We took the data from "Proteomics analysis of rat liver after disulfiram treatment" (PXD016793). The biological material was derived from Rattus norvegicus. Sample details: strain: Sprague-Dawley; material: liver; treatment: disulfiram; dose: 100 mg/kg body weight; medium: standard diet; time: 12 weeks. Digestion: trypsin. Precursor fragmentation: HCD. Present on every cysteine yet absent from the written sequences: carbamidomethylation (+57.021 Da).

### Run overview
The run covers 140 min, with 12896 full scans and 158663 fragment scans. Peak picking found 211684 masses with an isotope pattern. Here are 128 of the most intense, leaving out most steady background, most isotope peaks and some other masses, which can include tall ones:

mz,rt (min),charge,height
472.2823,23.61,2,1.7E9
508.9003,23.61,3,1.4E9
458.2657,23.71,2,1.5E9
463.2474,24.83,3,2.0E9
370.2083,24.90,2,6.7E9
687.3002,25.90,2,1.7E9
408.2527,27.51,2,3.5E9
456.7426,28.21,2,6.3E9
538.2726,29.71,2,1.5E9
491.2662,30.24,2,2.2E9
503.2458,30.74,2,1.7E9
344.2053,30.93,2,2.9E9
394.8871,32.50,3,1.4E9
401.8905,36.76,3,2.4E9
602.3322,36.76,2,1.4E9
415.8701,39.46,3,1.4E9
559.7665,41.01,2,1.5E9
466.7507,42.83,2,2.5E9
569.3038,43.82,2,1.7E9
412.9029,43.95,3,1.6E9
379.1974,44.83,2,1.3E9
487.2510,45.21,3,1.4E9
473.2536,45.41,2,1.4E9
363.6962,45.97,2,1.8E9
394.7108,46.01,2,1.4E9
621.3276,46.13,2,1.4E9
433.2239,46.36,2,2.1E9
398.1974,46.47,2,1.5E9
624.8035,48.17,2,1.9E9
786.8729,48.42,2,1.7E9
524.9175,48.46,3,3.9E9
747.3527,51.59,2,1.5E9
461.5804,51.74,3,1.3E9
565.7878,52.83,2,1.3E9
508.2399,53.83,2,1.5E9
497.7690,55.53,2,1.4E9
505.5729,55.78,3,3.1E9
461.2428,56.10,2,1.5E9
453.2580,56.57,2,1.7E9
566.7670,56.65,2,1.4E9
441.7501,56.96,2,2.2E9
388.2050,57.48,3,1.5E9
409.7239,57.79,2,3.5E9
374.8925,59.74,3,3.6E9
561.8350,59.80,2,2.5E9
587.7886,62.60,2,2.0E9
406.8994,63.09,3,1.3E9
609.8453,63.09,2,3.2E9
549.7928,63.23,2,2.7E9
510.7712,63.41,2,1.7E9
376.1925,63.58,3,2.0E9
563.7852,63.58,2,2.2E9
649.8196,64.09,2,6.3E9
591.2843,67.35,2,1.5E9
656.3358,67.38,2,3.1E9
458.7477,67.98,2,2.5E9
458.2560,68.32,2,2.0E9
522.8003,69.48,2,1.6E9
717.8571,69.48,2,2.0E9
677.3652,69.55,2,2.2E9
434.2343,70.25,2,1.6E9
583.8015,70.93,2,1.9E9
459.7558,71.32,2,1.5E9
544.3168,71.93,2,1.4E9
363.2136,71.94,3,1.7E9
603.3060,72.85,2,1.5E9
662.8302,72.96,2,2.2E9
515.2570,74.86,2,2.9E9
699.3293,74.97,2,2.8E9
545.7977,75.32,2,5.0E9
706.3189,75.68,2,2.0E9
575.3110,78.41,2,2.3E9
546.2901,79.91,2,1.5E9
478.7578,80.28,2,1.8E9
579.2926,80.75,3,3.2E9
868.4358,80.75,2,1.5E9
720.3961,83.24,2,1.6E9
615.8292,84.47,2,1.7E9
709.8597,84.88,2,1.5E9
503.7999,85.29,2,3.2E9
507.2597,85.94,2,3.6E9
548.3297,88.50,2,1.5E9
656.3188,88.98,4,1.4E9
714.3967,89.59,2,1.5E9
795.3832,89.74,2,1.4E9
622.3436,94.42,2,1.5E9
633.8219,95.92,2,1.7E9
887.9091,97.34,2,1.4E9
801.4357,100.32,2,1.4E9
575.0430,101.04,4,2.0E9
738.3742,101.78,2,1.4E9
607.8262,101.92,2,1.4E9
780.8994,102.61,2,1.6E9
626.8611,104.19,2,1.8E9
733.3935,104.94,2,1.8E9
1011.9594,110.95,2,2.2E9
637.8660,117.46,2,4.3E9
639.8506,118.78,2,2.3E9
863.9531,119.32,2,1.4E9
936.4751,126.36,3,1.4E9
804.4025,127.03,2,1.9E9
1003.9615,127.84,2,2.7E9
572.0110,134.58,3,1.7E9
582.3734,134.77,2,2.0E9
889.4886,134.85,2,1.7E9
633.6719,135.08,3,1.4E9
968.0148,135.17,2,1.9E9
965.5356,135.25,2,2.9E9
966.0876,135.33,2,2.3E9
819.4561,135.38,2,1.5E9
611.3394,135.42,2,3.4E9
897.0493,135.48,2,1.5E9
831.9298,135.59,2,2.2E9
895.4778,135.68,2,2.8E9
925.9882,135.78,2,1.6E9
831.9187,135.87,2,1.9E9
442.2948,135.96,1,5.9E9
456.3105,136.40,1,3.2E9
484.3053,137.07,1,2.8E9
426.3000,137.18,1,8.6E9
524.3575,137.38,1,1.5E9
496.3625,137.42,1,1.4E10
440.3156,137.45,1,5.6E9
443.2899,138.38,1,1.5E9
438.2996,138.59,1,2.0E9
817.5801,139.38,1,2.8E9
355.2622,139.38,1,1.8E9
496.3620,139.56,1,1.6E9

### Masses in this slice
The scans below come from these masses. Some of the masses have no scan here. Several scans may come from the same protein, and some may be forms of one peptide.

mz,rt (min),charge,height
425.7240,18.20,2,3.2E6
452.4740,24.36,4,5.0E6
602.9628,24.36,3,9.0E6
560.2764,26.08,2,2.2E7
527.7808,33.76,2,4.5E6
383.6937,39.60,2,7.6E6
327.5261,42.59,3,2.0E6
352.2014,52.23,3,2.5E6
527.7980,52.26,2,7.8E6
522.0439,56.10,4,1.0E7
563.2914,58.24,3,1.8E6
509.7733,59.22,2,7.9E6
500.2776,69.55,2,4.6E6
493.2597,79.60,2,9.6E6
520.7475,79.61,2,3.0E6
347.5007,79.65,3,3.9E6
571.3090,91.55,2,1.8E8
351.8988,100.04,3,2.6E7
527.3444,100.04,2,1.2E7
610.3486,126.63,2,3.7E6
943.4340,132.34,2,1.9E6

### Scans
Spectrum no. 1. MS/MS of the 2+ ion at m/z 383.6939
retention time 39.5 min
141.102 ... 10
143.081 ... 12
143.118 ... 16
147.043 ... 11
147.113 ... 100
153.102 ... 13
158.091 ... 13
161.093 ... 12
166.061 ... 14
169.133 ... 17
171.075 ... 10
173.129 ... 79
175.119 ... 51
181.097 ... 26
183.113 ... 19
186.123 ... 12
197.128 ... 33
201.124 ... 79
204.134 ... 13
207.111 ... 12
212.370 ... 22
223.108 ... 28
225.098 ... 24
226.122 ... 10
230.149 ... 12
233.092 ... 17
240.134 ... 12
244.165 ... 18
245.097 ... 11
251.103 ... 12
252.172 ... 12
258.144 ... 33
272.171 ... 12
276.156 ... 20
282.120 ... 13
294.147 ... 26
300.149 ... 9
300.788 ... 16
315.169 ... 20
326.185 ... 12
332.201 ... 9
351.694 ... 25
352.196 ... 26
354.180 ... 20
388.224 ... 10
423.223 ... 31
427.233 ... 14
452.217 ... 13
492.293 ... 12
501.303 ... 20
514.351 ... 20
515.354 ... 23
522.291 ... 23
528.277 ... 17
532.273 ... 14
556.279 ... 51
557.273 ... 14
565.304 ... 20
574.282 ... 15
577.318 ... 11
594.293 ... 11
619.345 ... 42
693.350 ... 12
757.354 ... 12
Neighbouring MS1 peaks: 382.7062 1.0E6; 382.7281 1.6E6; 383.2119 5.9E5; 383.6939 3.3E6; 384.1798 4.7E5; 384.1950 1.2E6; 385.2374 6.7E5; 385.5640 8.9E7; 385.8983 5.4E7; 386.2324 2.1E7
Top hit: not identified

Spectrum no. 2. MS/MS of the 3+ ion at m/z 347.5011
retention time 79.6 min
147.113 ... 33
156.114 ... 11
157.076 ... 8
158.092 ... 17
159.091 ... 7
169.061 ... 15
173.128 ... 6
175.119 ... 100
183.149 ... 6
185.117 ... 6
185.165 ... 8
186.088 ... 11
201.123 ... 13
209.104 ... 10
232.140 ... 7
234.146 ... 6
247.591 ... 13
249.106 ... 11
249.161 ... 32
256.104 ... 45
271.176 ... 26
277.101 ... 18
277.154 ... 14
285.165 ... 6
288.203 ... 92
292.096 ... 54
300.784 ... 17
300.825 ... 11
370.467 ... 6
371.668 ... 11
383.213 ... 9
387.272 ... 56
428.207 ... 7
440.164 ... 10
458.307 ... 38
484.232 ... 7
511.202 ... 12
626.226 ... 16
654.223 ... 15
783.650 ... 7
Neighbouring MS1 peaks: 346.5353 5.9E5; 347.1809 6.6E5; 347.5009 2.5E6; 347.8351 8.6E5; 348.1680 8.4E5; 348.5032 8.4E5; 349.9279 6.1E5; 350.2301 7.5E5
Top hit: GQIMDAVIR + a calcium ion in place of two protons (+37.947 Da) (site open)
Probability correct: 0.90
Source protein: Catechol O-methyltransferase (Comt, P22734)
Matched peaks:
147.113 ... 33 unknown
156.114 ... 11 unknown
157.076 ... 8 unknown
158.092 ... 17 a2
159.091 ... 7 unknown
169.061 ... 15 b2-NH3
173.128 ... 6 unknown
175.119 ... 100 y1
183.149 ... 6 unknown
185.117 ... 6 unknown
185.165 ... 8 unknown
186.088 ... 11 b2
201.123 ... 13 unknown
209.104 ... 10 unknown
232.140 ... 7 unknown
234.146 ... 6 unknown
247.591 ... 13 unknown
249.106 ... 11 unknown
249.161 ... 32 unknown
256.104 ... 45 unknown
271.176 ... 26 a3
277.101 ... 18 unknown
277.154 ... 14 unknown
285.165 ... 6 unknown
288.203 ... 92 y2
292.096 ... 54 unknown
300.784 ... 17 unknown
300.825 ... 11 unknown
370.467 ... 6 unknown
371.668 ... 11 y6²⁺
383.213 ... 9 unknown
387.272 ... 56 y3
428.207 ... 7 y7²⁺
440.164 ... 10 unknown
458.307 ... 38 y4
484.232 ... 7 unknown
511.202 ... 12 unknown
626.226 ... 16 a6
654.223 ... 15 b6
783.650 ... 7 unknown

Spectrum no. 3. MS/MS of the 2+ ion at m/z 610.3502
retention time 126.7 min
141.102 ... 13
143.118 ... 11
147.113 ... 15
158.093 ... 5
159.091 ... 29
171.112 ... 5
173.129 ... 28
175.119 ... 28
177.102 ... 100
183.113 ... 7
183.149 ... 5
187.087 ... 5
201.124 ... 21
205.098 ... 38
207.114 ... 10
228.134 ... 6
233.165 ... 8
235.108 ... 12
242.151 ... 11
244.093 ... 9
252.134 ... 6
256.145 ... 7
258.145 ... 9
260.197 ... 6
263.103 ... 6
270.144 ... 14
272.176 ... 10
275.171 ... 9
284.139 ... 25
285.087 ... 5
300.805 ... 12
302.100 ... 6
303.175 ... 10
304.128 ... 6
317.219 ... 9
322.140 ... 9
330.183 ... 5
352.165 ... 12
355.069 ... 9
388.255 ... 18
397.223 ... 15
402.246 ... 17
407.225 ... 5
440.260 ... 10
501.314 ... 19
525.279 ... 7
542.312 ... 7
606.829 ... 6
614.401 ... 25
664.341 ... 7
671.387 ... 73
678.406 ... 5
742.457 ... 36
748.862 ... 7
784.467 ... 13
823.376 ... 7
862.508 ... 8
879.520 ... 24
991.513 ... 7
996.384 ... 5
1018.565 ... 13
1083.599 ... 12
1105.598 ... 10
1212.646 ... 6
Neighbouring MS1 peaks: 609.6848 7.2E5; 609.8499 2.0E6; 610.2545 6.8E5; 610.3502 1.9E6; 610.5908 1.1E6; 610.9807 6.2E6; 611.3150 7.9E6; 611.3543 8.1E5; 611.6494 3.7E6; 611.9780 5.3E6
Top hit: ISSFIPWIQK picked at isotope +1
Probability correct: 0.99
Source protein: Mast cell protease 8-like 2 (Mcpt8l2, Q6IE58)
Matched peaks:
141.102 ... 13 unknown
143.118 ... 11 unknown
147.113 ... 15 y1
158.093 ... 5 unknown
159.091 ... 29 immonium W
171.112 ... 5 unknown
173.129 ... 28 a2
175.119 ... 28 unknown
177.102 ... 100 unknown
183.113 ... 7 b2-H2O
183.149 ... 5 unknown
187.087 ... 5 unknown
201.124 ... 21 b2
205.098 ... 38 unknown
207.114 ... 10 unknown
228.134 ... 6 unknown
233.165 ... 8 unknown
235.108 ... 12 unknown
242.151 ... 11 unknown
244.093 ... 9 unknown
252.134 ... 6 unknown
256.145 ... 7 unknown
258.145 ... 9 y2-NH3
260.197 ... 6 unknown
263.103 ... 6 unknown
270.144 ... 14 b3-H2O
272.176 ... 10 unknown
275.171 ... 9 y2
284.139 ... 25 unknown
285.087 ... 5 unknown
300.805 ... 12 unknown
302.100 ... 6 unknown
303.175 ... 10 unknown
304.128 ... 6 SSF-H2O internal
317.219 ... 9 unknown
322.140 ... 9 SSF internal
330.183 ... 5 unknown
352.165 ... 12 unknown
355.069 ... 9 unknown
388.255 ... 18 y3
397.223 ... 15 IPW internal
402.246 ... 17 unknown
407.225 ... 5 unknown
440.260 ... 10 unknown
501.314 ... 19 unknown
525.279 ... 7 PWIQ internal
542.312 ... 7 unknown
606.829 ... 6 unknown
614.401 ... 25 unknown
664.341 ... 7 unknown
671.387 ... 73 y5
678.406 ... 5 unknown
742.457 ... 36 unknown
748.862 ... 7 unknown
784.467 ... 13 y6
823.376 ... 7 unknown
862.508 ... 8 unknown
879.520 ... 24 unknown
991.513 ... 7 unknown
996.384 ... 5 unknown
1018.565 ... 13 y8
1083.599 ... 12 unknown
1105.598 ... 10 y9
1212.646 ... 6 unknown

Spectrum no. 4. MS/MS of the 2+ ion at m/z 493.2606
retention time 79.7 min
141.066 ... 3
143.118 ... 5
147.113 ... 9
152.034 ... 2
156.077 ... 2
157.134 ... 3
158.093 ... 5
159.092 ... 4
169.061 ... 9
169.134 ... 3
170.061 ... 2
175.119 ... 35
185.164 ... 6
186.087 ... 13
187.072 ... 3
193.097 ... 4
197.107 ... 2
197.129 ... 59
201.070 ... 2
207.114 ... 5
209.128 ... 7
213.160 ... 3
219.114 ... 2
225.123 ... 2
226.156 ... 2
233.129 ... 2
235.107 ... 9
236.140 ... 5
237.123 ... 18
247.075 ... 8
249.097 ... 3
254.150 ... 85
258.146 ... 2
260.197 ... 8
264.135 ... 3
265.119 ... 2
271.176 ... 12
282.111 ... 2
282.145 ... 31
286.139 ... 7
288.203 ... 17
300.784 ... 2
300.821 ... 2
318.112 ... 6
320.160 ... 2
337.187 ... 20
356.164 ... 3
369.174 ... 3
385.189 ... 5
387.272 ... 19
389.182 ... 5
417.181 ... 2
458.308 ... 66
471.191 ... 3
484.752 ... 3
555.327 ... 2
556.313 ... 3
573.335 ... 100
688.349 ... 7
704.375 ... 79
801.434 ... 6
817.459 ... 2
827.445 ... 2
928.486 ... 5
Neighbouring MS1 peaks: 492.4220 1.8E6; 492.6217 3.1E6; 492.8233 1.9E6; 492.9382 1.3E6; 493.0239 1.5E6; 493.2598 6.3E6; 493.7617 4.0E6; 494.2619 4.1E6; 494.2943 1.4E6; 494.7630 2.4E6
Relative to scan 2, this peptide measures about 54.97 Da lighter. Recurring here: scan 2's y1, y2, y3 and y4.
Top hit: GQ[Ammonia-loss]IMDAVIR
Probability correct: 0.70
Source protein: Catechol O-methyltransferase (Comt, P22734), if the peptide is right
Matched peaks:
141.066 ... 3 a2
143.118 ... 5 unknown
147.113 ... 9 unknown
152.034 ... 2 b2-NH3
156.077 ... 2 unknown
157.134 ... 3 unknown
158.093 ... 5 y1-NH3
159.092 ... 4 unknown
169.061 ... 9 b2
169.134 ... 3 unknown
170.061 ... 2 unknown
175.119 ... 35 y1
185.164 ... 6 VI-CO internal
186.087 ... 13 unknown
187.072 ... 3 DA internal
193.097 ... 4 unknown
197.107 ... 2 unknown
197.129 ... 59 Q[Ammonia-loss]I-CO internal
201.070 ... 2 unknown
207.114 ... 5 unknown
209.128 ... 7 unknown
213.160 ... 3 VI internal
219.114 ... 2 unknown
225.123 ... 2 Q[Ammonia-loss]I internal
226.156 ... 2 unknown
233.129 ... 2 unknown
235.107 ... 9 unknown
236.140 ... 5 unknown
237.123 ... 18 unknown
247.075 ... 8 MD internal
249.097 ... 3 unknown
254.150 ... 85 a3
258.146 ... 2 unknown
260.197 ... 8 unknown
264.135 ... 3 b3-H2O
265.119 ... 2 b3-NH3
271.176 ... 12 y2-NH3
282.111 ... 2 unknown
282.145 ... 31 b3
286.139 ... 7 DAV internal
288.203 ... 17 y2
300.784 ... 2 unknown
300.821 ... 2 unknown
318.112 ... 6 MDA internal
320.160 ... 2 unknown
337.187 ... 20 unknown
356.164 ... 3 Q[Ammonia-loss]IM internal
369.174 ... 3 unknown
385.189 ... 5 unknown
387.272 ... 19 y3
389.182 ... 5 unknown
417.181 ... 2 MDAV internal
458.308 ... 66 y4
471.191 ... 3 Q[Ammonia-loss]IMD internal
484.752 ... 3 precursor-NH3²⁺
555.327 ... 2 y5-H2O
556.313 ... 3 y5-NH3
573.335 ... 100 y5
688.349 ... 7 unknown
704.375 ... 79 y6
801.434 ... 6 unknown
817.459 ... 2 y7
827.445 ... 2 unknown
928.486 ... 5 y8

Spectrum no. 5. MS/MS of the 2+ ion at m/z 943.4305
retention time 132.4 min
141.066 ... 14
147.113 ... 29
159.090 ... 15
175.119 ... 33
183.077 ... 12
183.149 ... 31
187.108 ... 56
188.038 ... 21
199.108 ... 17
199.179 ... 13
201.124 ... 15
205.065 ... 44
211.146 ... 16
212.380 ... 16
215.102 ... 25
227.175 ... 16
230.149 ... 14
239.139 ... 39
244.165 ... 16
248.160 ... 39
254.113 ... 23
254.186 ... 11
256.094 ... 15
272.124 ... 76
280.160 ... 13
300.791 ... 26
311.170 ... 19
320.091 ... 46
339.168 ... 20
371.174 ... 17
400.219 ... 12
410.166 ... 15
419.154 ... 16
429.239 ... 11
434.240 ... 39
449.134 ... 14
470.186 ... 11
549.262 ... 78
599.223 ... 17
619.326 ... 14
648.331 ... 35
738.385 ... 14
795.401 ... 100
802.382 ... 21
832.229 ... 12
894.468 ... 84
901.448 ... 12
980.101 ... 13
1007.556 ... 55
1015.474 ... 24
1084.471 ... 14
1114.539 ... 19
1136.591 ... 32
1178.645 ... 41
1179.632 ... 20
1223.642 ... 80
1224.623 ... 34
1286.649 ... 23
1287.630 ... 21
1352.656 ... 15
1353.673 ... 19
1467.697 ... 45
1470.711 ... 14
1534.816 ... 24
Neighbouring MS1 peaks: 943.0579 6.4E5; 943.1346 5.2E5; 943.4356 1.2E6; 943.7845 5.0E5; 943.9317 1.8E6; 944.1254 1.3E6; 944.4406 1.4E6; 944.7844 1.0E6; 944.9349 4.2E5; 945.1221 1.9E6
Top hit: DVGM[Oxidation]DESEIVFVDWTK
Probability correct: 0.99
Source protein: Alpha-1-acid glycoprotein (Orm1, P02764)
Matched peaks:
141.066 ... 14 unknown
147.113 ... 29 y1
159.090 ... 15 immonium W
175.119 ... 33 unknown
183.077 ... 12 unknown
183.149 ... 31 unknown
187.108 ... 56 a2
188.038 ... 21 unknown
199.108 ... 17 unknown
199.179 ... 13 unknown
201.124 ... 15 unknown
205.065 ... 44 GM[Oxidation] internal
211.146 ... 16 unknown
212.380 ... 16 unknown
215.102 ... 25 b2
227.175 ... 16 unknown
230.149 ... 14 y2-H2O
239.139 ... 39 unknown
244.165 ... 16 unknown
248.160 ... 39 y2
254.113 ... 23 b3-H2O
254.186 ... 11 unknown
256.094 ... 15 unknown
272.124 ... 76 b3
280.160 ... 13 unknown
300.791 ... 26 unknown
311.170 ... 19 unknown
320.091 ... 46 GM[Oxidation]D internal
339.168 ... 20 unknown
371.174 ... 17 unknown
400.219 ... 12 unknown
410.166 ... 15 unknown
419.154 ... 16 b4
429.239 ... 11 unknown
434.240 ... 39 y3
449.134 ... 14 GM[Oxidation]DE internal
470.186 ... 11 b5-CH4SO
549.262 ... 78 y4
599.223 ... 17 unknown
619.326 ... 14 unknown
648.331 ... 35 y5
738.385 ... 14 unknown
795.401 ... 100 y6
802.382 ... 21 unknown
832.229 ... 12 unknown
894.468 ... 84 y7
901.448 ... 12 unknown
980.101 ... 13 unknown
1007.556 ... 55 y8
1015.474 ... 24 unknown
1084.471 ... 14 unknown
1114.539 ... 19 unknown
1136.591 ... 32 y9
1178.645 ... 41 unknown
1179.632 ... 20 unknown
1223.642 ... 80 y10
1224.623 ... 34 unknown
1286.649 ... 23 unknown
1287.630 ... 21 unknown
1352.656 ... 15 y11
1353.673 ... 19 unknown
1467.697 ... 45 y12
1470.711 ... 14 unknown
1534.816 ... 24 unknown

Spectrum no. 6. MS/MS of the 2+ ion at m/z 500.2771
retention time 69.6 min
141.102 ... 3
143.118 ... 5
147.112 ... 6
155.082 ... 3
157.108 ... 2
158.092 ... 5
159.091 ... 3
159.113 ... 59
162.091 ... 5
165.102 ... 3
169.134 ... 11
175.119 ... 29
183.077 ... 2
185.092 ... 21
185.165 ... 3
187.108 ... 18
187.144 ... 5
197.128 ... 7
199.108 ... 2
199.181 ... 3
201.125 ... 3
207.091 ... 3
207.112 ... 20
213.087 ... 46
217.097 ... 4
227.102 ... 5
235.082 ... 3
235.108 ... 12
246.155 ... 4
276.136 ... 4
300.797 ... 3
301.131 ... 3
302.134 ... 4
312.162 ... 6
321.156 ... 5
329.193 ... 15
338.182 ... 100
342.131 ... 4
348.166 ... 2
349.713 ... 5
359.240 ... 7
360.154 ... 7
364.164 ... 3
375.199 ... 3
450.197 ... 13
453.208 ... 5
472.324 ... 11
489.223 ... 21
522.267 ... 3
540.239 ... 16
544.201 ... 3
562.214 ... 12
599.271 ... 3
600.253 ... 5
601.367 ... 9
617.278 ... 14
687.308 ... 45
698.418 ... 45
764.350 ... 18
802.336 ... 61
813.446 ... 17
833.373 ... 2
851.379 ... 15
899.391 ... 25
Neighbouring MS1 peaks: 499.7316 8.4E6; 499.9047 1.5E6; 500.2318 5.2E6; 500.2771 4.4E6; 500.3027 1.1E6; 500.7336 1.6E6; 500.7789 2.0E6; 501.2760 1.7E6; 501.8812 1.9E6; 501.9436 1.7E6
Top hit: SVDPEIIAR
Probability correct: 0.99
Source protein: ATP-dependent zinc metalloprotease YME1L1 (Yme1l1, Q925S8)
Matched peaks:
141.102 ... 3 unknown
143.118 ... 5 unknown
147.112 ... 6 unknown
155.082 ... 3 unknown
157.108 ... 2 y1-H2O
158.092 ... 5 y1-NH3
159.091 ... 3 unknown
159.113 ... 59 a2
162.091 ... 5 unknown
165.102 ... 3 unknown
169.134 ... 11 unknown
175.119 ... 29 y1
183.077 ... 2 unknown
185.092 ... 21 unknown
185.165 ... 3 unknown
187.108 ... 18 b2
187.144 ... 5 unknown
197.128 ... 7 unknown
199.108 ... 2 unknown
199.181 ... 3 unknown
201.125 ... 3 unknown
207.091 ... 3 unknown
207.112 ... 20 unknown
213.087 ... 46 unknown
217.097 ... 4 unknown
227.102 ... 5 unknown
235.082 ... 3 unknown
235.108 ... 12 unknown
246.155 ... 4 y2
276.136 ... 4 unknown
300.797 ... 3 unknown
301.131 ... 3 unknown
302.134 ... 4 b3
312.162 ... 6 unknown
321.156 ... 5 unknown
329.193 ... 15 unknown
338.182 ... 100 unknown
342.131 ... 4 DPE internal
348.166 ... 2 unknown
349.713 ... 5 y6²⁺
359.240 ... 7 y3
360.154 ... 7 unknown
364.164 ... 3 unknown
375.199 ... 3 unknown
450.197 ... 13 unknown
453.208 ... 5 unknown
472.324 ... 11 y4
489.223 ... 21 unknown
522.267 ... 3 unknown
540.239 ... 16 unknown
544.201 ... 3 unknown
562.214 ... 12 unknown
599.271 ... 3 unknown
600.253 ... 5 unknown
601.367 ... 9 y5
617.278 ... 14 unknown
687.308 ... 45 unknown
698.418 ... 45 y6
764.350 ... 18 unknown
802.336 ... 61 unknown
813.446 ... 17 y7
833.373 ... 2 unknown
851.379 ... 15 unknown
899.391 ... 25 unknown
Probably mixed in: VPDFSDYR, 2+, precursor 499.73. Ions: b2 197.128, y2 338.182, y3 453.208, y4 540.239, y5 687.308, y6 802.336, y7 899.391

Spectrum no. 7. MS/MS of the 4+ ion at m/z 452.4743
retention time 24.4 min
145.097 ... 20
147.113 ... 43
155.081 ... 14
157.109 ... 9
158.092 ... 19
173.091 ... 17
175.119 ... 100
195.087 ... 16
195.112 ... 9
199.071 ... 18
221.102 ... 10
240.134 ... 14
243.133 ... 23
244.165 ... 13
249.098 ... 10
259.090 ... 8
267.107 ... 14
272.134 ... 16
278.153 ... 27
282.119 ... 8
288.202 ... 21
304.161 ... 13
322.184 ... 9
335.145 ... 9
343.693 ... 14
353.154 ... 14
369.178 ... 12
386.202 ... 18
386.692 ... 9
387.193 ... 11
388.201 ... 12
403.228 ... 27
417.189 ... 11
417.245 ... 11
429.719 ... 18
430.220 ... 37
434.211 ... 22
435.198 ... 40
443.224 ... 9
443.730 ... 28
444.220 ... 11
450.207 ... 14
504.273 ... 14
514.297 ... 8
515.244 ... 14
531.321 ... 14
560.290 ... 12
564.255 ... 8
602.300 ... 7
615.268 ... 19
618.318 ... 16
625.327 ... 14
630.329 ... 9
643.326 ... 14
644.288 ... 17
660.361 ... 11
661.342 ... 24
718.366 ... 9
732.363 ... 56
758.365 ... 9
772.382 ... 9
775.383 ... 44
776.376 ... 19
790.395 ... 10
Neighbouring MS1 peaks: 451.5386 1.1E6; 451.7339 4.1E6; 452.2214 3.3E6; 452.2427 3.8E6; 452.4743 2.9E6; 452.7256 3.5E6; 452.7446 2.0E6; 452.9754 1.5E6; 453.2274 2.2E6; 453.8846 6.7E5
Top hit: GHSAPPGGPGPHQQQAGAR
Probability correct: 0.90
Source protein: Similar to RIKEN cDNA 2010107G23 (Predicted), isoform CRA_a (Fam241b, F7EPJ6)
Matched peaks:
145.097 ... 20 unknown
147.113 ... 43 unknown
155.081 ... 14 unknown
157.109 ... 9 y1-H2O
158.092 ... 19 y1-NH3
173.091 ... 17 unknown
175.119 ... 100 y1
195.087 ... 16 b2
195.112 ... 9 unknown
199.071 ... 18 unknown
221.102 ... 10 unknown
240.134 ... 14 unknown
243.133 ... 23 unknown
244.165 ... 13 unknown
249.098 ... 10 unknown
259.090 ... 8 unknown
267.107 ... 14 unknown
272.134 ... 16 unknown
278.153 ... 27 unknown
282.119 ... 8 b3
288.202 ... 21 unknown
304.161 ... 13 unknown
322.184 ... 9 unknown
335.145 ... 9 b4-H2O
343.693 ... 14 unknown
353.154 ... 14 b4
369.178 ... 12 unknown
386.202 ... 18 unknown
386.692 ... 9 unknown
387.193 ... 11 unknown
388.201 ... 12 unknown
403.228 ... 27 unknown
417.189 ... 11 unknown
417.245 ... 11 unknown
429.719 ... 18 unknown
430.220 ... 37 unknown
434.211 ... 22 unknown
435.198 ... 40 unknown
443.224 ... 9 unknown
443.730 ... 28 unknown
444.220 ... 11 unknown
450.207 ... 14 b5
504.273 ... 14 unknown
514.297 ... 8 unknown
515.244 ... 14 unknown
531.321 ... 14 unknown
560.290 ... 12 unknown
564.255 ... 8 unknown
602.300 ... 7 y12²⁺
615.268 ... 19 unknown
618.318 ... 16 unknown
625.327 ... 14 unknown
630.329 ... 9 y6
643.326 ... 14 unknown
644.288 ... 17 unknown
660.361 ... 11 unknown
661.342 ... 24 unknown
718.366 ... 9 unknown
732.363 ... 56 unknown
758.365 ... 9 b9
772.382 ... 9 unknown
775.383 ... 44 unknown
776.376 ... 19 unknown
790.395 ... 10 unknown

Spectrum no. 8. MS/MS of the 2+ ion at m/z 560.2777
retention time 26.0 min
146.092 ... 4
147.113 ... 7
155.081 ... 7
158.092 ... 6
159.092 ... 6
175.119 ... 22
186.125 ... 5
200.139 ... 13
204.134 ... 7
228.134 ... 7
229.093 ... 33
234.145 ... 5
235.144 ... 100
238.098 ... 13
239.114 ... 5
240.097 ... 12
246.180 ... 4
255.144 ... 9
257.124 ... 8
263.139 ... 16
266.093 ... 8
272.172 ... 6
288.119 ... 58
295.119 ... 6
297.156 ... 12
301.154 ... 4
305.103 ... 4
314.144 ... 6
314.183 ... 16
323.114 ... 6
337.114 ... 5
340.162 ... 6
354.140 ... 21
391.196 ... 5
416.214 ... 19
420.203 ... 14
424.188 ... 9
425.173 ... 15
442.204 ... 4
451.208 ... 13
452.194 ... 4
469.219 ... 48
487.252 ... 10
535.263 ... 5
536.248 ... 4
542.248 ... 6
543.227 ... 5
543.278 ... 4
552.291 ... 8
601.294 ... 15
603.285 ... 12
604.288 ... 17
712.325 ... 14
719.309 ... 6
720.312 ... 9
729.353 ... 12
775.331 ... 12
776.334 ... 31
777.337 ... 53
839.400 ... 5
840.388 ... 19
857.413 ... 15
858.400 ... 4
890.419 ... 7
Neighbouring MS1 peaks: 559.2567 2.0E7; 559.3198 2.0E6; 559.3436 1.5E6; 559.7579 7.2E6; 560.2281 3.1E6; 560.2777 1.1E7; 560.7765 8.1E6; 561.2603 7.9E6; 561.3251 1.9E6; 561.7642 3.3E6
Top hit: YVQQNAKPGD
Probability correct: 0.99
Source protein: Catechol O-methyltransferase (Comt, P22734)
Matched peaks:
146.092 ... 4 unknown
147.113 ... 7 unknown
155.081 ... 7 unknown
158.092 ... 6 unknown
159.092 ... 6 unknown
175.119 ... 22 unknown
186.125 ... 5 unknown
200.139 ... 13 unknown
204.134 ... 7 unknown
228.134 ... 7 unknown
229.093 ... 33 unknown
234.145 ... 5 unknown
235.144 ... 100 a2
238.098 ... 13 unknown
239.114 ... 5 unknown
240.097 ... 12 unknown
246.180 ... 4 unknown
255.144 ... 9 unknown
257.124 ... 8 unknown
263.139 ... 16 b2
266.093 ... 8 unknown
272.172 ... 6 unknown
288.119 ... 58 y3
295.119 ... 6 unknown
297.156 ... 12 unknown
301.154 ... 4 y6²⁺
305.103 ... 4 unknown
314.144 ... 6 QNA internal
314.183 ... 16 NAK internal
323.114 ... 6 unknown
337.114 ... 5 unknown
340.162 ... 6 unknown
354.140 ... 21 unknown
391.196 ... 5 b3
416.214 ... 19 y4
420.203 ... 14 y8-H2O²⁺
424.188 ... 9 unknown
425.173 ... 15 unknown
442.204 ... 4 QQNA internal
451.208 ... 13 unknown
452.194 ... 4 unknown
469.219 ... 48 unknown
487.252 ... 10 y5
535.263 ... 5 unknown
536.248 ... 4 unknown
542.248 ... 6 unknown
543.227 ... 5 unknown
543.278 ... 4 unknown
552.291 ... 8 unknown
601.294 ... 15 y6
603.285 ... 12 unknown
604.288 ... 17 unknown
712.325 ... 14 y7-NH3
719.309 ... 6 unknown
720.312 ... 9 unknown
729.353 ... 12 y7
775.331 ... 12 unknown
776.334 ... 31 unknown
777.337 ... 53 unknown
839.400 ... 5 y8-H2O
840.388 ... 19 y8-NH3
857.413 ... 15 y8
858.400 ... 4 unknown
890.419 ... 7 unknown

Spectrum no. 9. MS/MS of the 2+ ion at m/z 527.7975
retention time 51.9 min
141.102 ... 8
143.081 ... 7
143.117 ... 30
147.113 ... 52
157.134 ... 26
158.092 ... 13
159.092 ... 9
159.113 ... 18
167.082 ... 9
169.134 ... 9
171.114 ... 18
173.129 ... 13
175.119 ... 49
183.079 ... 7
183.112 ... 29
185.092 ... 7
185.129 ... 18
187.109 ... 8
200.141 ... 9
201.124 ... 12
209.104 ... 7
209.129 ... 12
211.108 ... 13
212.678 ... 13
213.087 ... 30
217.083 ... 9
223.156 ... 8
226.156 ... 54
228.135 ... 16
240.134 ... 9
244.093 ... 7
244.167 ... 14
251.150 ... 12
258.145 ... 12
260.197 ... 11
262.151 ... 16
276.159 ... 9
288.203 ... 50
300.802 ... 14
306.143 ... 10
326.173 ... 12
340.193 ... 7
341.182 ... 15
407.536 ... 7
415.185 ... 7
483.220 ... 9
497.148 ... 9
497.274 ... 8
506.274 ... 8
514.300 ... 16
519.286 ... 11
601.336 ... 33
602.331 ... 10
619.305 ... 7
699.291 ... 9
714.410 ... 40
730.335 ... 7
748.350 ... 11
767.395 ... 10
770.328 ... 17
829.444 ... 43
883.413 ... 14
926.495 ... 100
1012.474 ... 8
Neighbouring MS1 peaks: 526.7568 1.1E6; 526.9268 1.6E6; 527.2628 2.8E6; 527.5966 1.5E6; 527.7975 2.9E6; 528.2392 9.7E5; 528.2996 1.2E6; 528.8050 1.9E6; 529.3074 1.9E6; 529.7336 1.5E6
Top hit: KPDLSPELR
Probability correct: 0.99
Source protein: Alpha-1-acid glycoprotein (Orm1, P02764)
Matched peaks:
141.102 ... 8 unknown
143.081 ... 7 unknown
143.117 ... 30 unknown
147.113 ... 52 unknown
157.134 ... 26 unknown
158.092 ... 13 y1-NH3
159.092 ... 9 unknown
159.113 ... 18 unknown
167.082 ... 9 SP-H2O internal
169.134 ... 9 unknown
171.114 ... 18 unknown
173.129 ... 13 LS-CO internal
175.119 ... 49 y1
183.079 ... 7 unknown
183.112 ... 29 LS-H2O internal
185.092 ... 7 SP internal
185.129 ... 18 unknown
187.109 ... 8 unknown
200.141 ... 9 unknown
201.124 ... 12 LS internal
209.104 ... 7 unknown
209.129 ... 12 b2-NH3
211.108 ... 13 unknown
212.678 ... 13 unknown
213.087 ... 30 PD internal
217.083 ... 9 unknown
223.156 ... 8 unknown
226.156 ... 54 b2
228.135 ... 16 unknown
240.134 ... 9 unknown
244.093 ... 7 unknown
244.167 ... 14 unknown
251.150 ... 12 unknown
258.145 ... 12 unknown
260.197 ... 11 unknown
262.151 ... 16 b5-H2O²⁺
276.159 ... 9 unknown
288.203 ... 50 y2
300.802 ... 14 unknown
306.143 ... 10 unknown
326.173 ... 12 PDL internal
340.193 ... 7 unknown
341.182 ... 15 b3
407.536 ... 7 unknown
415.185 ... 7 unknown
483.220 ... 9 unknown
497.148 ... 9 unknown
497.274 ... 8 y4-NH3
506.274 ... 8 unknown
514.300 ... 16 y4
519.286 ... 11 precursor-NH3²⁺
601.336 ... 33 y5
602.331 ... 10 unknown
619.305 ... 7 unknown
699.291 ... 9 unknown
714.410 ... 40 y6
730.335 ... 7 unknown
748.350 ... 11 unknown
767.395 ... 10 b7
770.328 ... 17 unknown
829.444 ... 43 y7
883.413 ... 14 unknown
926.495 ... 100 y8
1012.474 ... 8 unknown

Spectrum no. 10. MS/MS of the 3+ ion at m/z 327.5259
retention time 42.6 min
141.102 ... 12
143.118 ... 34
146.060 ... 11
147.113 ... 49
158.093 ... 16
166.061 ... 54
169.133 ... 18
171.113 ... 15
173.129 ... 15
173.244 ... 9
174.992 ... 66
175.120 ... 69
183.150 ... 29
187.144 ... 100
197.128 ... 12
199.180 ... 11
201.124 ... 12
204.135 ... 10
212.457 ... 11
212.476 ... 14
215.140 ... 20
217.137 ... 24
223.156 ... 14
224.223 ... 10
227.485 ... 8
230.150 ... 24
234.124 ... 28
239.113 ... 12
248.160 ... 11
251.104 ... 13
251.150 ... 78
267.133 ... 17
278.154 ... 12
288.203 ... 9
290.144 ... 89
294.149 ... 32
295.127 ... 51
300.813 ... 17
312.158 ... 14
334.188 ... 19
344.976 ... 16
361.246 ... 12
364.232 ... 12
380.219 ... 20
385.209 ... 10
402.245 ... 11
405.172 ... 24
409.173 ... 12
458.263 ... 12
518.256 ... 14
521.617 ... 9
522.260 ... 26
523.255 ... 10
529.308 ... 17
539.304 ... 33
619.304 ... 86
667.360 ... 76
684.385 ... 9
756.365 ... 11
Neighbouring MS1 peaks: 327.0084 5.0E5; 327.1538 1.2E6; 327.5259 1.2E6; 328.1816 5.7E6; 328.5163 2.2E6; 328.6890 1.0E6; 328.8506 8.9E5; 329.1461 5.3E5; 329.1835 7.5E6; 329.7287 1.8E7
Top hit: VTLGAHNIR
Probability correct: 0.95
Source protein: Mast cell protease 8-like 2 (Mcpt8l2, Q6IE58)
Matched peaks:
141.102 ... 12 unknown
143.118 ... 34 unknown
146.060 ... 11 unknown
147.113 ... 49 unknown
158.093 ... 16 y1-NH3
166.061 ... 54 unknown
169.133 ... 18 unknown
171.113 ... 15 unknown
173.129 ... 15 a2
173.244 ... 9 unknown
174.992 ... 66 unknown
175.120 ... 69 y1
183.150 ... 29 unknown
187.144 ... 100 unknown
197.128 ... 12 unknown
199.180 ... 11 unknown
201.124 ... 12 b2
204.135 ... 10 unknown
212.457 ... 11 unknown
212.476 ... 14 unknown
215.140 ... 20 unknown
217.137 ... 24 unknown
223.156 ... 14 unknown
224.223 ... 10 unknown
227.485 ... 8 unknown
230.150 ... 24 unknown
234.124 ... 28 unknown
239.113 ... 12 unknown
248.160 ... 11 unknown
251.104 ... 13 unknown
251.150 ... 78 unknown
267.133 ... 17 unknown
278.154 ... 12 unknown
288.203 ... 9 y2
290.144 ... 89 unknown
294.149 ... 32 unknown
295.127 ... 51 unknown
300.813 ... 17 unknown
312.158 ... 14 unknown
334.188 ... 19 y6²⁺
344.976 ... 16 unknown
361.246 ... 12 unknown
364.232 ... 12 unknown
380.219 ... 20 unknown
385.209 ... 10 unknown
402.245 ... 11 y3
405.172 ... 24 unknown
409.173 ... 12 unknown
458.263 ... 12 unknown
518.256 ... 14 unknown
521.617 ... 9 unknown
522.260 ... 26 unknown
523.255 ... 10 unknown
529.308 ... 17 unknown
539.304 ... 33 y4
619.304 ... 86 unknown
667.360 ... 76 y6
684.385 ... 9 unknown
756.365 ... 11 unknown

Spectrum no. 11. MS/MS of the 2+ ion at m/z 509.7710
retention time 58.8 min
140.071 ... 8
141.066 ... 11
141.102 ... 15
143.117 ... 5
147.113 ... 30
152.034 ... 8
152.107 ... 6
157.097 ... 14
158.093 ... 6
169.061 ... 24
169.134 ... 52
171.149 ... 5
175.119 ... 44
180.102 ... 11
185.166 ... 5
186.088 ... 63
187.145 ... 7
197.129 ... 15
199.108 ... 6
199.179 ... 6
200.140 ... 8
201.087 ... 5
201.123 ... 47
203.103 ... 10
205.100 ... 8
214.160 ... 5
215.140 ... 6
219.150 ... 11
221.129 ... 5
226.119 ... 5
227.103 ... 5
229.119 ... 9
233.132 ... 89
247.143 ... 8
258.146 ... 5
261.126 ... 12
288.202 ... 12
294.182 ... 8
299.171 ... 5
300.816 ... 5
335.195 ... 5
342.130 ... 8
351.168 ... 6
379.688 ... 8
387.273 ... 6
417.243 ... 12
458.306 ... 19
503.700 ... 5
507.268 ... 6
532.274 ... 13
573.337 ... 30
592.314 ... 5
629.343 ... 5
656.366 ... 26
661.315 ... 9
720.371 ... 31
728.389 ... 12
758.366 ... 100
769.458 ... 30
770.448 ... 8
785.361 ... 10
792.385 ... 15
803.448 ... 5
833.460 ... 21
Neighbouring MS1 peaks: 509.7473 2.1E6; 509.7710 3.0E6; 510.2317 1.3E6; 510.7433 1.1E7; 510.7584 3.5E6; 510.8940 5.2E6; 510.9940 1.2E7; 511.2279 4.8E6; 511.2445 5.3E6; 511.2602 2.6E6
Against scan 2, this peptide measures about 21.95 Da lighter. The peaks in common include that scan's b2, y1, y2, y3 and y4.
Top hit: GQIM[Oxidation]DAVIR
Probability correct: 0.99
Source protein: Catechol O-methyltransferase (Comt, P22734)
Matched peaks:
140.071 ... 8 unknown
141.066 ... 11 unknown
141.102 ... 15 unknown
143.117 ... 5 unknown
147.113 ... 30 unknown
152.034 ... 8 unknown
152.107 ... 6 unknown
157.097 ... 14 unknown
158.093 ... 6 a2
169.061 ... 24 b2-NH3
169.134 ... 52 unknown
171.149 ... 5 unknown
175.119 ... 44 y1
180.102 ... 11 unknown
185.166 ... 5 unknown
186.088 ... 63 b2
187.145 ... 7 unknown
197.129 ... 15 unknown
199.108 ... 6 unknown
199.179 ... 6 unknown
200.140 ... 8 unknown
201.087 ... 5 unknown
201.123 ... 47 unknown
203.103 ... 10 unknown
205.100 ... 8 unknown
214.160 ... 5 unknown
215.140 ... 6 unknown
219.150 ... 11 unknown
221.129 ... 5 unknown
226.119 ... 5 unknown
227.103 ... 5 unknown
229.119 ... 9 unknown
233.132 ... 89 unknown
247.143 ... 8 unknown
258.146 ... 5 unknown
261.126 ... 12 unknown
288.202 ... 12 y2
294.182 ... 8 unknown
299.171 ... 5 b3
300.816 ... 5 unknown
335.195 ... 5 unknown
342.130 ... 8 unknown
351.168 ... 6 unknown
379.688 ... 8 unknown
387.273 ... 6 y3
417.243 ... 12 unknown
458.306 ... 19 y4
503.700 ... 5 unknown
507.268 ... 6 unknown
532.274 ... 13 unknown
573.337 ... 30 y5
592.314 ... 5 unknown
629.343 ... 5 unknown
656.366 ... 26 unknown
661.315 ... 9 unknown
720.371 ... 31 y6
728.389 ... 12 unknown
758.366 ... 100 unknown
769.458 ... 30 y7-CH4SO
770.448 ... 8 unknown
785.361 ... 10 unknown
792.385 ... 15 unknown
803.448 ... 5 unknown
833.460 ... 21 y7
Probably mixed in: M[Oxidation]IPEDLER, 2+, precursor 509.75. Ions: b2 261.126, y3 417.243, y4 532.274, y5 661.315, y6 758.366

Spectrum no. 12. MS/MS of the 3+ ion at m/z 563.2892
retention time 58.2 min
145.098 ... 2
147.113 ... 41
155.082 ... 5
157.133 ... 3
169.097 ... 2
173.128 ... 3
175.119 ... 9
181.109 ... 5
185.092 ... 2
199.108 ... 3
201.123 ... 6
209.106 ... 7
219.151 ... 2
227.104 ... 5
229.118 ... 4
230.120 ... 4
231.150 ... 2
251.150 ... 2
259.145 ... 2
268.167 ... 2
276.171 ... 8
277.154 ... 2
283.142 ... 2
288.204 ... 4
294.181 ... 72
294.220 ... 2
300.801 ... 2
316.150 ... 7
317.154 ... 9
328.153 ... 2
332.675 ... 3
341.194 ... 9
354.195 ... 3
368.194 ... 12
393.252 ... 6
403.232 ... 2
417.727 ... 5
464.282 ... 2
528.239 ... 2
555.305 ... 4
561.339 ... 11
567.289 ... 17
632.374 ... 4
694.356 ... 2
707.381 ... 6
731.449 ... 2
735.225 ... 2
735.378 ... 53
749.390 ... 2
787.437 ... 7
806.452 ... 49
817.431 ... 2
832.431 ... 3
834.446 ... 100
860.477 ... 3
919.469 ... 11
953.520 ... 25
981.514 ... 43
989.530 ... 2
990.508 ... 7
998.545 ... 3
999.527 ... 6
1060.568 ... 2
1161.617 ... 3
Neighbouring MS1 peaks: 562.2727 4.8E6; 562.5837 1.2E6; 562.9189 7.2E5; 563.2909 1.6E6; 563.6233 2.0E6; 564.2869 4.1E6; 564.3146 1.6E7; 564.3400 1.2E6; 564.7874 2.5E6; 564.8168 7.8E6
Top hit: ATQPETAEEVTDLKR
Probability correct: 0.90
Source protein: Shootin-1 (Shtn1, A0MZ67)
Matched peaks:
145.098 ... 2 a2
147.113 ... 41 unknown
155.082 ... 5 b2-H2O
157.133 ... 3 unknown
169.097 ... 2 unknown
173.128 ... 3 unknown
175.119 ... 9 y1
181.109 ... 5 unknown
185.092 ... 2 unknown
199.108 ... 3 unknown
201.123 ... 6 unknown
209.106 ... 7 unknown
219.151 ... 2 unknown
227.104 ... 5 unknown
229.118 ... 4 unknown
230.120 ... 4 unknown
231.150 ... 2 unknown
251.150 ... 2 unknown
259.145 ... 2 unknown
268.167 ... 2 unknown
276.171 ... 8 unknown
277.154 ... 2 unknown
283.142 ... 2 b3-H2O
288.204 ... 4 unknown
294.181 ... 72 unknown
294.220 ... 2 unknown
300.801 ... 2 unknown
316.150 ... 7 unknown
317.154 ... 9 unknown
328.153 ... 2 unknown
332.675 ... 3 unknown
341.194 ... 9 unknown
354.195 ... 3 unknown
368.194 ... 12 unknown
393.252 ... 6 unknown
403.232 ... 2 unknown
417.727 ... 5 unknown
464.282 ... 2 unknown
528.239 ... 2 unknown
555.305 ... 4 unknown
561.339 ... 11 unknown
567.289 ... 17 unknown
632.374 ... 4 y5
694.356 ... 2 y12²⁺
707.381 ... 6 unknown
731.449 ... 2 y6
735.225 ... 2 unknown
735.378 ... 53 unknown
749.390 ... 2 y13-H2O²⁺
787.437 ... 7 unknown
806.452 ... 49 unknown
817.431 ... 2 unknown
832.431 ... 3 unknown
834.446 ... 100 unknown
860.477 ... 3 y7
919.469 ... 11 unknown
953.520 ... 25 unknown
981.514 ... 43 unknown
989.530 ... 2 y8
990.508 ... 7 unknown
998.545 ... 3 unknown
999.527 ... 6 unknown
1060.568 ... 2 y9
1161.617 ... 3 y10

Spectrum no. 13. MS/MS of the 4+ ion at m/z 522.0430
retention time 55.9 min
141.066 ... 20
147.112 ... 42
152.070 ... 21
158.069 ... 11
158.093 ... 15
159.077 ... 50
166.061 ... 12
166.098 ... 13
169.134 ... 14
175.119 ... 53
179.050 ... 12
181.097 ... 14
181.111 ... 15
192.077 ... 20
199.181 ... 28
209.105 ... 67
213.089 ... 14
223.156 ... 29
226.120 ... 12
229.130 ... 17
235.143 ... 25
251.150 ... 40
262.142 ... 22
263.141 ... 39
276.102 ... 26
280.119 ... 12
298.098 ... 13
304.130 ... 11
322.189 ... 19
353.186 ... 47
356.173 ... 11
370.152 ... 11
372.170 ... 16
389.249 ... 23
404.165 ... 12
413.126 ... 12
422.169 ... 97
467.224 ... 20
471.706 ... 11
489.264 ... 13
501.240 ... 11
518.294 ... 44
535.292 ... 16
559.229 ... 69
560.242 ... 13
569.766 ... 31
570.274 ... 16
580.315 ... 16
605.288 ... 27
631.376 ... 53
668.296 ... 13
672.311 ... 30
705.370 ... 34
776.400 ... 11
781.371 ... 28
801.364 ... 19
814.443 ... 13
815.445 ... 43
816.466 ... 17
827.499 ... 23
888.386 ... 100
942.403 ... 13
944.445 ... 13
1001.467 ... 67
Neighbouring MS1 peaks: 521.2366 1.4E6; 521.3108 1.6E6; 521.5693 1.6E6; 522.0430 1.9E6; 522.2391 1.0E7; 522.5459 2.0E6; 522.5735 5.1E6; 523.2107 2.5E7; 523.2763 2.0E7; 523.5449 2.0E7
Top hit: no confident match

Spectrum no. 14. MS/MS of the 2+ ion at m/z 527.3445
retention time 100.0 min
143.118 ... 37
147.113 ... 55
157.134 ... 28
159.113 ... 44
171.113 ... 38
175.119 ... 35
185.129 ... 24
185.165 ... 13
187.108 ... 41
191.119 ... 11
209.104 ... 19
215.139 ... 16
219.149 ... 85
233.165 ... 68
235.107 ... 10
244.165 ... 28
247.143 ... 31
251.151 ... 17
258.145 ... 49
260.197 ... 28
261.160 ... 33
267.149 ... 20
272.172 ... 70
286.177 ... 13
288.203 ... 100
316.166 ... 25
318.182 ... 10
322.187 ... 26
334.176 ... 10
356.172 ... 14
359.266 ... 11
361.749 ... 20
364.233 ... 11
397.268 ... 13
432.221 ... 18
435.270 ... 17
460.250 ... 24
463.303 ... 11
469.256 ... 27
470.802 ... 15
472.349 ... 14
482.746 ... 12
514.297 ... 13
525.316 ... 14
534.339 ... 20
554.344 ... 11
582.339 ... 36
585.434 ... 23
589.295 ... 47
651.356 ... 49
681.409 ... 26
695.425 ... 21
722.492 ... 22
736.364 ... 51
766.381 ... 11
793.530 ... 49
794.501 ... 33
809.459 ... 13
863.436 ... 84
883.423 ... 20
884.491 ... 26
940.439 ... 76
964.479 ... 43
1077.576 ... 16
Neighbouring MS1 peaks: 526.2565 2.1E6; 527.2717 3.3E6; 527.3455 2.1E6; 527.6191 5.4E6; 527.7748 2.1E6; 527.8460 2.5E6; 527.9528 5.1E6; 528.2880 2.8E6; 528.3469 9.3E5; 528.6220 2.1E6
Top hit: IFAHLIVLK
Probability correct: 0.99
Source protein: Alpha-1-acid glycoprotein (Orm1, P02764)
Matched peaks:
143.118 ... 37 unknown
147.113 ... 55 y1
157.134 ... 28 unknown
159.113 ... 44 unknown
171.113 ... 38 unknown
175.119 ... 35 unknown
185.129 ... 24 unknown
185.165 ... 13 unknown
187.108 ... 41 unknown
191.119 ... 11 unknown
209.104 ... 19 unknown
215.139 ... 16 unknown
219.149 ... 85 unknown
233.165 ... 68 a2
235.107 ... 10 unknown
244.165 ... 28 unknown
247.143 ... 31 unknown
251.151 ... 17 unknown
258.145 ... 49 unknown
260.197 ... 28 y2
261.160 ... 33 b2
267.149 ... 20 unknown
272.172 ... 70 unknown
286.177 ... 13 unknown
288.203 ... 100 unknown
316.166 ... 25 unknown
318.182 ... 10 unknown
322.187 ... 26 AHL internal
334.176 ... 10 unknown
356.172 ... 14 FAH internal
359.266 ... 11 y3
361.749 ... 20 y6²⁺
364.233 ... 11 HLI internal
397.268 ... 13 y7²⁺
432.221 ... 18 unknown
435.270 ... 17 AHLI internal
460.250 ... 24 unknown
463.303 ... 11 HLIV internal
469.256 ... 27 b4
470.802 ... 15 y8²⁺
472.349 ... 14 y4
482.746 ... 12 unknown
514.297 ... 13 unknown
525.316 ... 14 unknown
534.339 ... 20 unknown
554.344 ... 11 a5
582.339 ... 36 b5
585.434 ... 23 y5
589.295 ... 47 unknown
651.356 ... 49 unknown
681.409 ... 26 unknown
695.425 ... 21 b6
722.492 ... 22 y6
736.364 ... 51 unknown
766.381 ... 11 unknown
793.530 ... 49 y7
794.501 ... 33 unknown
809.459 ... 13 unknown
863.436 ... 84 unknown
883.423 ... 20 unknown
884.491 ... 26 unknown
940.439 ... 76 unknown
964.479 ... 43 unknown
1077.576 ... 16 unknown
Probably mixed in: VFSVAITPDHLEPR, 3+, precursor 527.62. Ions: y1 175.119, b2 247.143, y2 272.172, b3 334.176, y4 514.297, y5 651.356, y6 766.381, y7 863.436, y8 964.479

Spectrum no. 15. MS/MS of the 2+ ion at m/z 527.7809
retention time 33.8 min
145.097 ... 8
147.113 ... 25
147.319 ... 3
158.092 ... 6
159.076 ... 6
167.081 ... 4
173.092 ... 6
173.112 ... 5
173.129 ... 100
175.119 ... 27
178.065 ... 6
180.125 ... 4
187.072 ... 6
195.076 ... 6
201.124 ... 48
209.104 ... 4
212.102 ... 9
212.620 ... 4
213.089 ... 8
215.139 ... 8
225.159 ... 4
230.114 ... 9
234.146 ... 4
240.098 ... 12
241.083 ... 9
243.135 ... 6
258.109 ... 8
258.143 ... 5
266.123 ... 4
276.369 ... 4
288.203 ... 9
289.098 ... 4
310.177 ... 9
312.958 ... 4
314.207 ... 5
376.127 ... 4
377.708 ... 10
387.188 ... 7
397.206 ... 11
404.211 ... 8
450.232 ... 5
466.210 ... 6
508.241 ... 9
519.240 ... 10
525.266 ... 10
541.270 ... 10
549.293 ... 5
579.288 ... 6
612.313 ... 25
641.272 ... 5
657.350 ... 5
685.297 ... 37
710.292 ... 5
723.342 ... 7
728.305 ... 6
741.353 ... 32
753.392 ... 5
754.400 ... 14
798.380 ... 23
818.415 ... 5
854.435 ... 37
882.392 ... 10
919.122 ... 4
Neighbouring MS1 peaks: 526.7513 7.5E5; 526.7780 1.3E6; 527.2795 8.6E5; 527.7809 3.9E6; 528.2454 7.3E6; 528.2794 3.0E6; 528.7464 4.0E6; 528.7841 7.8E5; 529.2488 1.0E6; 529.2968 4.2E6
Top hit: SLLEAHQEK
Probability correct: 0.99
Source protein: Hypothetical LOC298077 (Stra6l, A6IJA5)
Matched peaks:
145.097 ... 8 unknown
147.113 ... 25 y1
147.319 ... 3 unknown
158.092 ... 6 unknown
159.076 ... 6 unknown
167.081 ... 4 unknown
173.092 ... 6 unknown
173.112 ... 5 unknown
173.129 ... 100 a2
175.119 ... 27 unknown
178.065 ... 6 unknown
180.125 ... 4 unknown
187.072 ... 6 unknown
195.076 ... 6 unknown
201.124 ... 48 b2
209.104 ... 4 AH internal
212.102 ... 9 unknown
212.620 ... 4 unknown
213.089 ... 8 unknown
215.139 ... 8 LE-CO internal
225.159 ... 4 unknown
230.114 ... 9 unknown
234.146 ... 4 unknown
240.098 ... 12 unknown
241.083 ... 9 unknown
243.135 ... 6 LE internal
258.109 ... 8 unknown
258.143 ... 5 y2-H2O
266.123 ... 4 HQ internal
276.369 ... 4 unknown
288.203 ... 9 unknown
289.098 ... 4 unknown
310.177 ... 9 unknown
312.958 ... 4 unknown
314.207 ... 5 b3
376.127 ... 4 unknown
377.708 ... 10 unknown
387.188 ... 7 y3-NH3
397.206 ... 11 unknown
404.211 ... 8 y3
450.232 ... 5 unknown
466.210 ... 6 unknown
508.241 ... 9 unknown
519.240 ... 10 unknown
525.266 ... 10 unknown
541.270 ... 10 y4
549.293 ... 5 unknown
579.288 ... 6 unknown
612.313 ... 25 y5
641.272 ... 5 unknown
657.350 ... 5 unknown
685.297 ... 37 unknown
710.292 ... 5 unknown
723.342 ... 7 y6-H2O
728.305 ... 6 unknown
741.353 ... 32 y6
753.392 ... 5 unknown
754.400 ... 14 unknown
798.380 ... 23 unknown
818.415 ... 5 unknown
854.435 ... 37 y7
882.392 ... 10 unknown
919.122 ... 4 unknown
Probably mixed in: QEICQSYK, 2+, precursor 528.25. Ions: b2 258.109, y2 310.177, y3 397.206, y4 525.266, y5 685.297, y6 798.380

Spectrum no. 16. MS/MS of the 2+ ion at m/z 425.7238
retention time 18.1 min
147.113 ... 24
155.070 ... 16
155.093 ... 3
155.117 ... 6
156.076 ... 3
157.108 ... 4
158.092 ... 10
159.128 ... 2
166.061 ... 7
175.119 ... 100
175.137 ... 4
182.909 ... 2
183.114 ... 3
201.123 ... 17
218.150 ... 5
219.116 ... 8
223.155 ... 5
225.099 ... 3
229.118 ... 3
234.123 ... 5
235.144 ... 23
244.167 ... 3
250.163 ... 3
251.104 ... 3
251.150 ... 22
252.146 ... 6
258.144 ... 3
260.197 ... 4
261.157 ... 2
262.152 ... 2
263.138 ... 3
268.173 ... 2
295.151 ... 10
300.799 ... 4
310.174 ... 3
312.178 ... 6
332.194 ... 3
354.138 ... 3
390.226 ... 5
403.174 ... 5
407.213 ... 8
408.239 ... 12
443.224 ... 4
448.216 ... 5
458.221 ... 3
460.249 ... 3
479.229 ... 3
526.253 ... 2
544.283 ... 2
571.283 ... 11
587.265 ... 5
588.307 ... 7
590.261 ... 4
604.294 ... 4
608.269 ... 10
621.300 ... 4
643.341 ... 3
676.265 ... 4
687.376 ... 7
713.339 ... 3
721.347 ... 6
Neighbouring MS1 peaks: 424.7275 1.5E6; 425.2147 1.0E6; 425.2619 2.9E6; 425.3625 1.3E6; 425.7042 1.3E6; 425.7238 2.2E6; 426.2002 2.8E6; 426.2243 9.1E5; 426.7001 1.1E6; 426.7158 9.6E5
Against scan 8, the neutral mass is about 269.11 Da lighter. The peaks in common include scan 8's b2. Shifted by that mass: scan 8's y5 to 218.150 (y2 here), y6 to 332.194 (y3 here), y7 to 460.249 (y4 here), y8 to 588.307 (y5 here).
Top hit: YVQQNAK
Probability correct: 0.99
Source protein: Catechol O-methyltransferase (Comt, P22734)
Matched peaks:
147.113 ... 24 y1
155.070 ... 16 unknown
155.093 ... 3 unknown
155.117 ... 6 unknown
156.076 ... 3 unknown
157.108 ... 4 unknown
158.092 ... 10 unknown
159.128 ... 2 unknown
166.061 ... 7 unknown
175.119 ... 100 unknown
175.137 ... 4 unknown
182.909 ... 2 unknown
183.114 ... 3 unknown
201.123 ... 17 y2-NH3
218.150 ... 5 y2
219.116 ... 8 unknown
223.155 ... 5 unknown
225.099 ... 3 unknown
229.118 ... 3 unknown
234.123 ... 5 unknown
235.144 ... 23 a2
244.167 ... 3 unknown
250.163 ... 3 unknown
251.104 ... 3 unknown
251.150 ... 22 unknown
252.146 ... 6 unknown
258.144 ... 3 unknown
260.197 ... 4 unknown
261.157 ... 2 unknown
262.152 ... 2 unknown
263.138 ... 3 b2
268.173 ... 2 unknown
295.151 ... 10 unknown
300.799 ... 4 unknown
310.174 ... 3 unknown
312.178 ... 6 unknown
332.194 ... 3 y3
354.138 ... 3 unknown
390.226 ... 5 unknown
403.174 ... 5 unknown
407.213 ... 8 unknown
408.239 ... 12 unknown
443.224 ... 4 y4-NH3
448.216 ... 5 unknown
458.221 ... 3 unknown
460.249 ... 3 y4
479.229 ... 3 unknown
526.253 ... 2 unknown
544.283 ... 2 unknown
571.283 ... 11 y5-NH3
587.265 ... 5 unknown
588.307 ... 7 y5
590.261 ... 4 unknown
604.294 ... 4 unknown
608.269 ... 10 unknown
621.300 ... 4 unknown
643.341 ... 3 unknown
676.265 ... 4 unknown
687.376 ... 7 y6
713.339 ... 3 unknown
721.347 ... 6 unknown

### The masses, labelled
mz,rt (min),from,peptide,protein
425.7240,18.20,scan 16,YVQQNAK,Comt
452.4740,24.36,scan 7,GHSAPPGGPGPHQQQAGAR,Fam241b
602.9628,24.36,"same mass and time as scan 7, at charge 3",GHSAPPGGPGPHQQQAGAR,Fam241b
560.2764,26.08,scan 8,YVQQNAKPGD,Comt
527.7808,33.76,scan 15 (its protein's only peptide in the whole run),SLLEAHQEK,Stra6l (rests on one peptide)
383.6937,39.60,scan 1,unassigned,-
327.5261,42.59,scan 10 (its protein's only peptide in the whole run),VTLGAHNIR,Mcpt8l2 (rests on one peptide)
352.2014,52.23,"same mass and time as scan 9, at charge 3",KPDLSPELR,Orm1
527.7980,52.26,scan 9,KPDLSPELR,Orm1
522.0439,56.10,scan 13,unassigned,-
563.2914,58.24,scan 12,ATQPETAEEVTDLKR,Shtn1
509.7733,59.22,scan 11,GQIM[Oxidation]DAVIR,Comt
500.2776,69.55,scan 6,SVDPEIIAR,Yme1l1
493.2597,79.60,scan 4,GQ[Ammonia-loss]IMDAVIR (uncertain),"Comt, if the peptide is right"
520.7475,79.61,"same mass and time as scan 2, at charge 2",GQIMDAVIR + a calcium ion in place of two protons (+37.947 Da) (site open),Comt
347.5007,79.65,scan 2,"GQIMDAVIR plus a calcium ion in place of two protons (+37.947 Da), site not determined",Comt
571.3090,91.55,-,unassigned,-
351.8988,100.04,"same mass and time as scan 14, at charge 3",IFAHLIVLK,Orm1
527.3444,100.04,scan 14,IFAHLIVLK,Orm1
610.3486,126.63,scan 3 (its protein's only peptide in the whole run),ISSFIPWIQK picked at isotope +1,Mcpt8l2 (rests on one peptide)
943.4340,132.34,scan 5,DVGM[Oxidation]DESEIVFVDWTK,Orm1

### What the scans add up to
- Scans 2, 8, 11 and 16: 3 peptides of Catechol O-methyltransferase (Comt, P22734). These scans cover residues 55-64 and 90-98 of its 264 residues. Scan 4 may belong here too.
- Scans 3 and 10: 2 peptides of Mast cell protease 8-like 2 (Mcpt8l2, Q6IE58). These scans cover residues 73-81 and 231-240 of its 248 residues.
- Scans 5, 9 and 14: 3 peptides of Alpha-1-acid glycoprotein (Orm1, P02764). These scans cover residues 116-124, 148-156 and 165-180 of its 205 residues.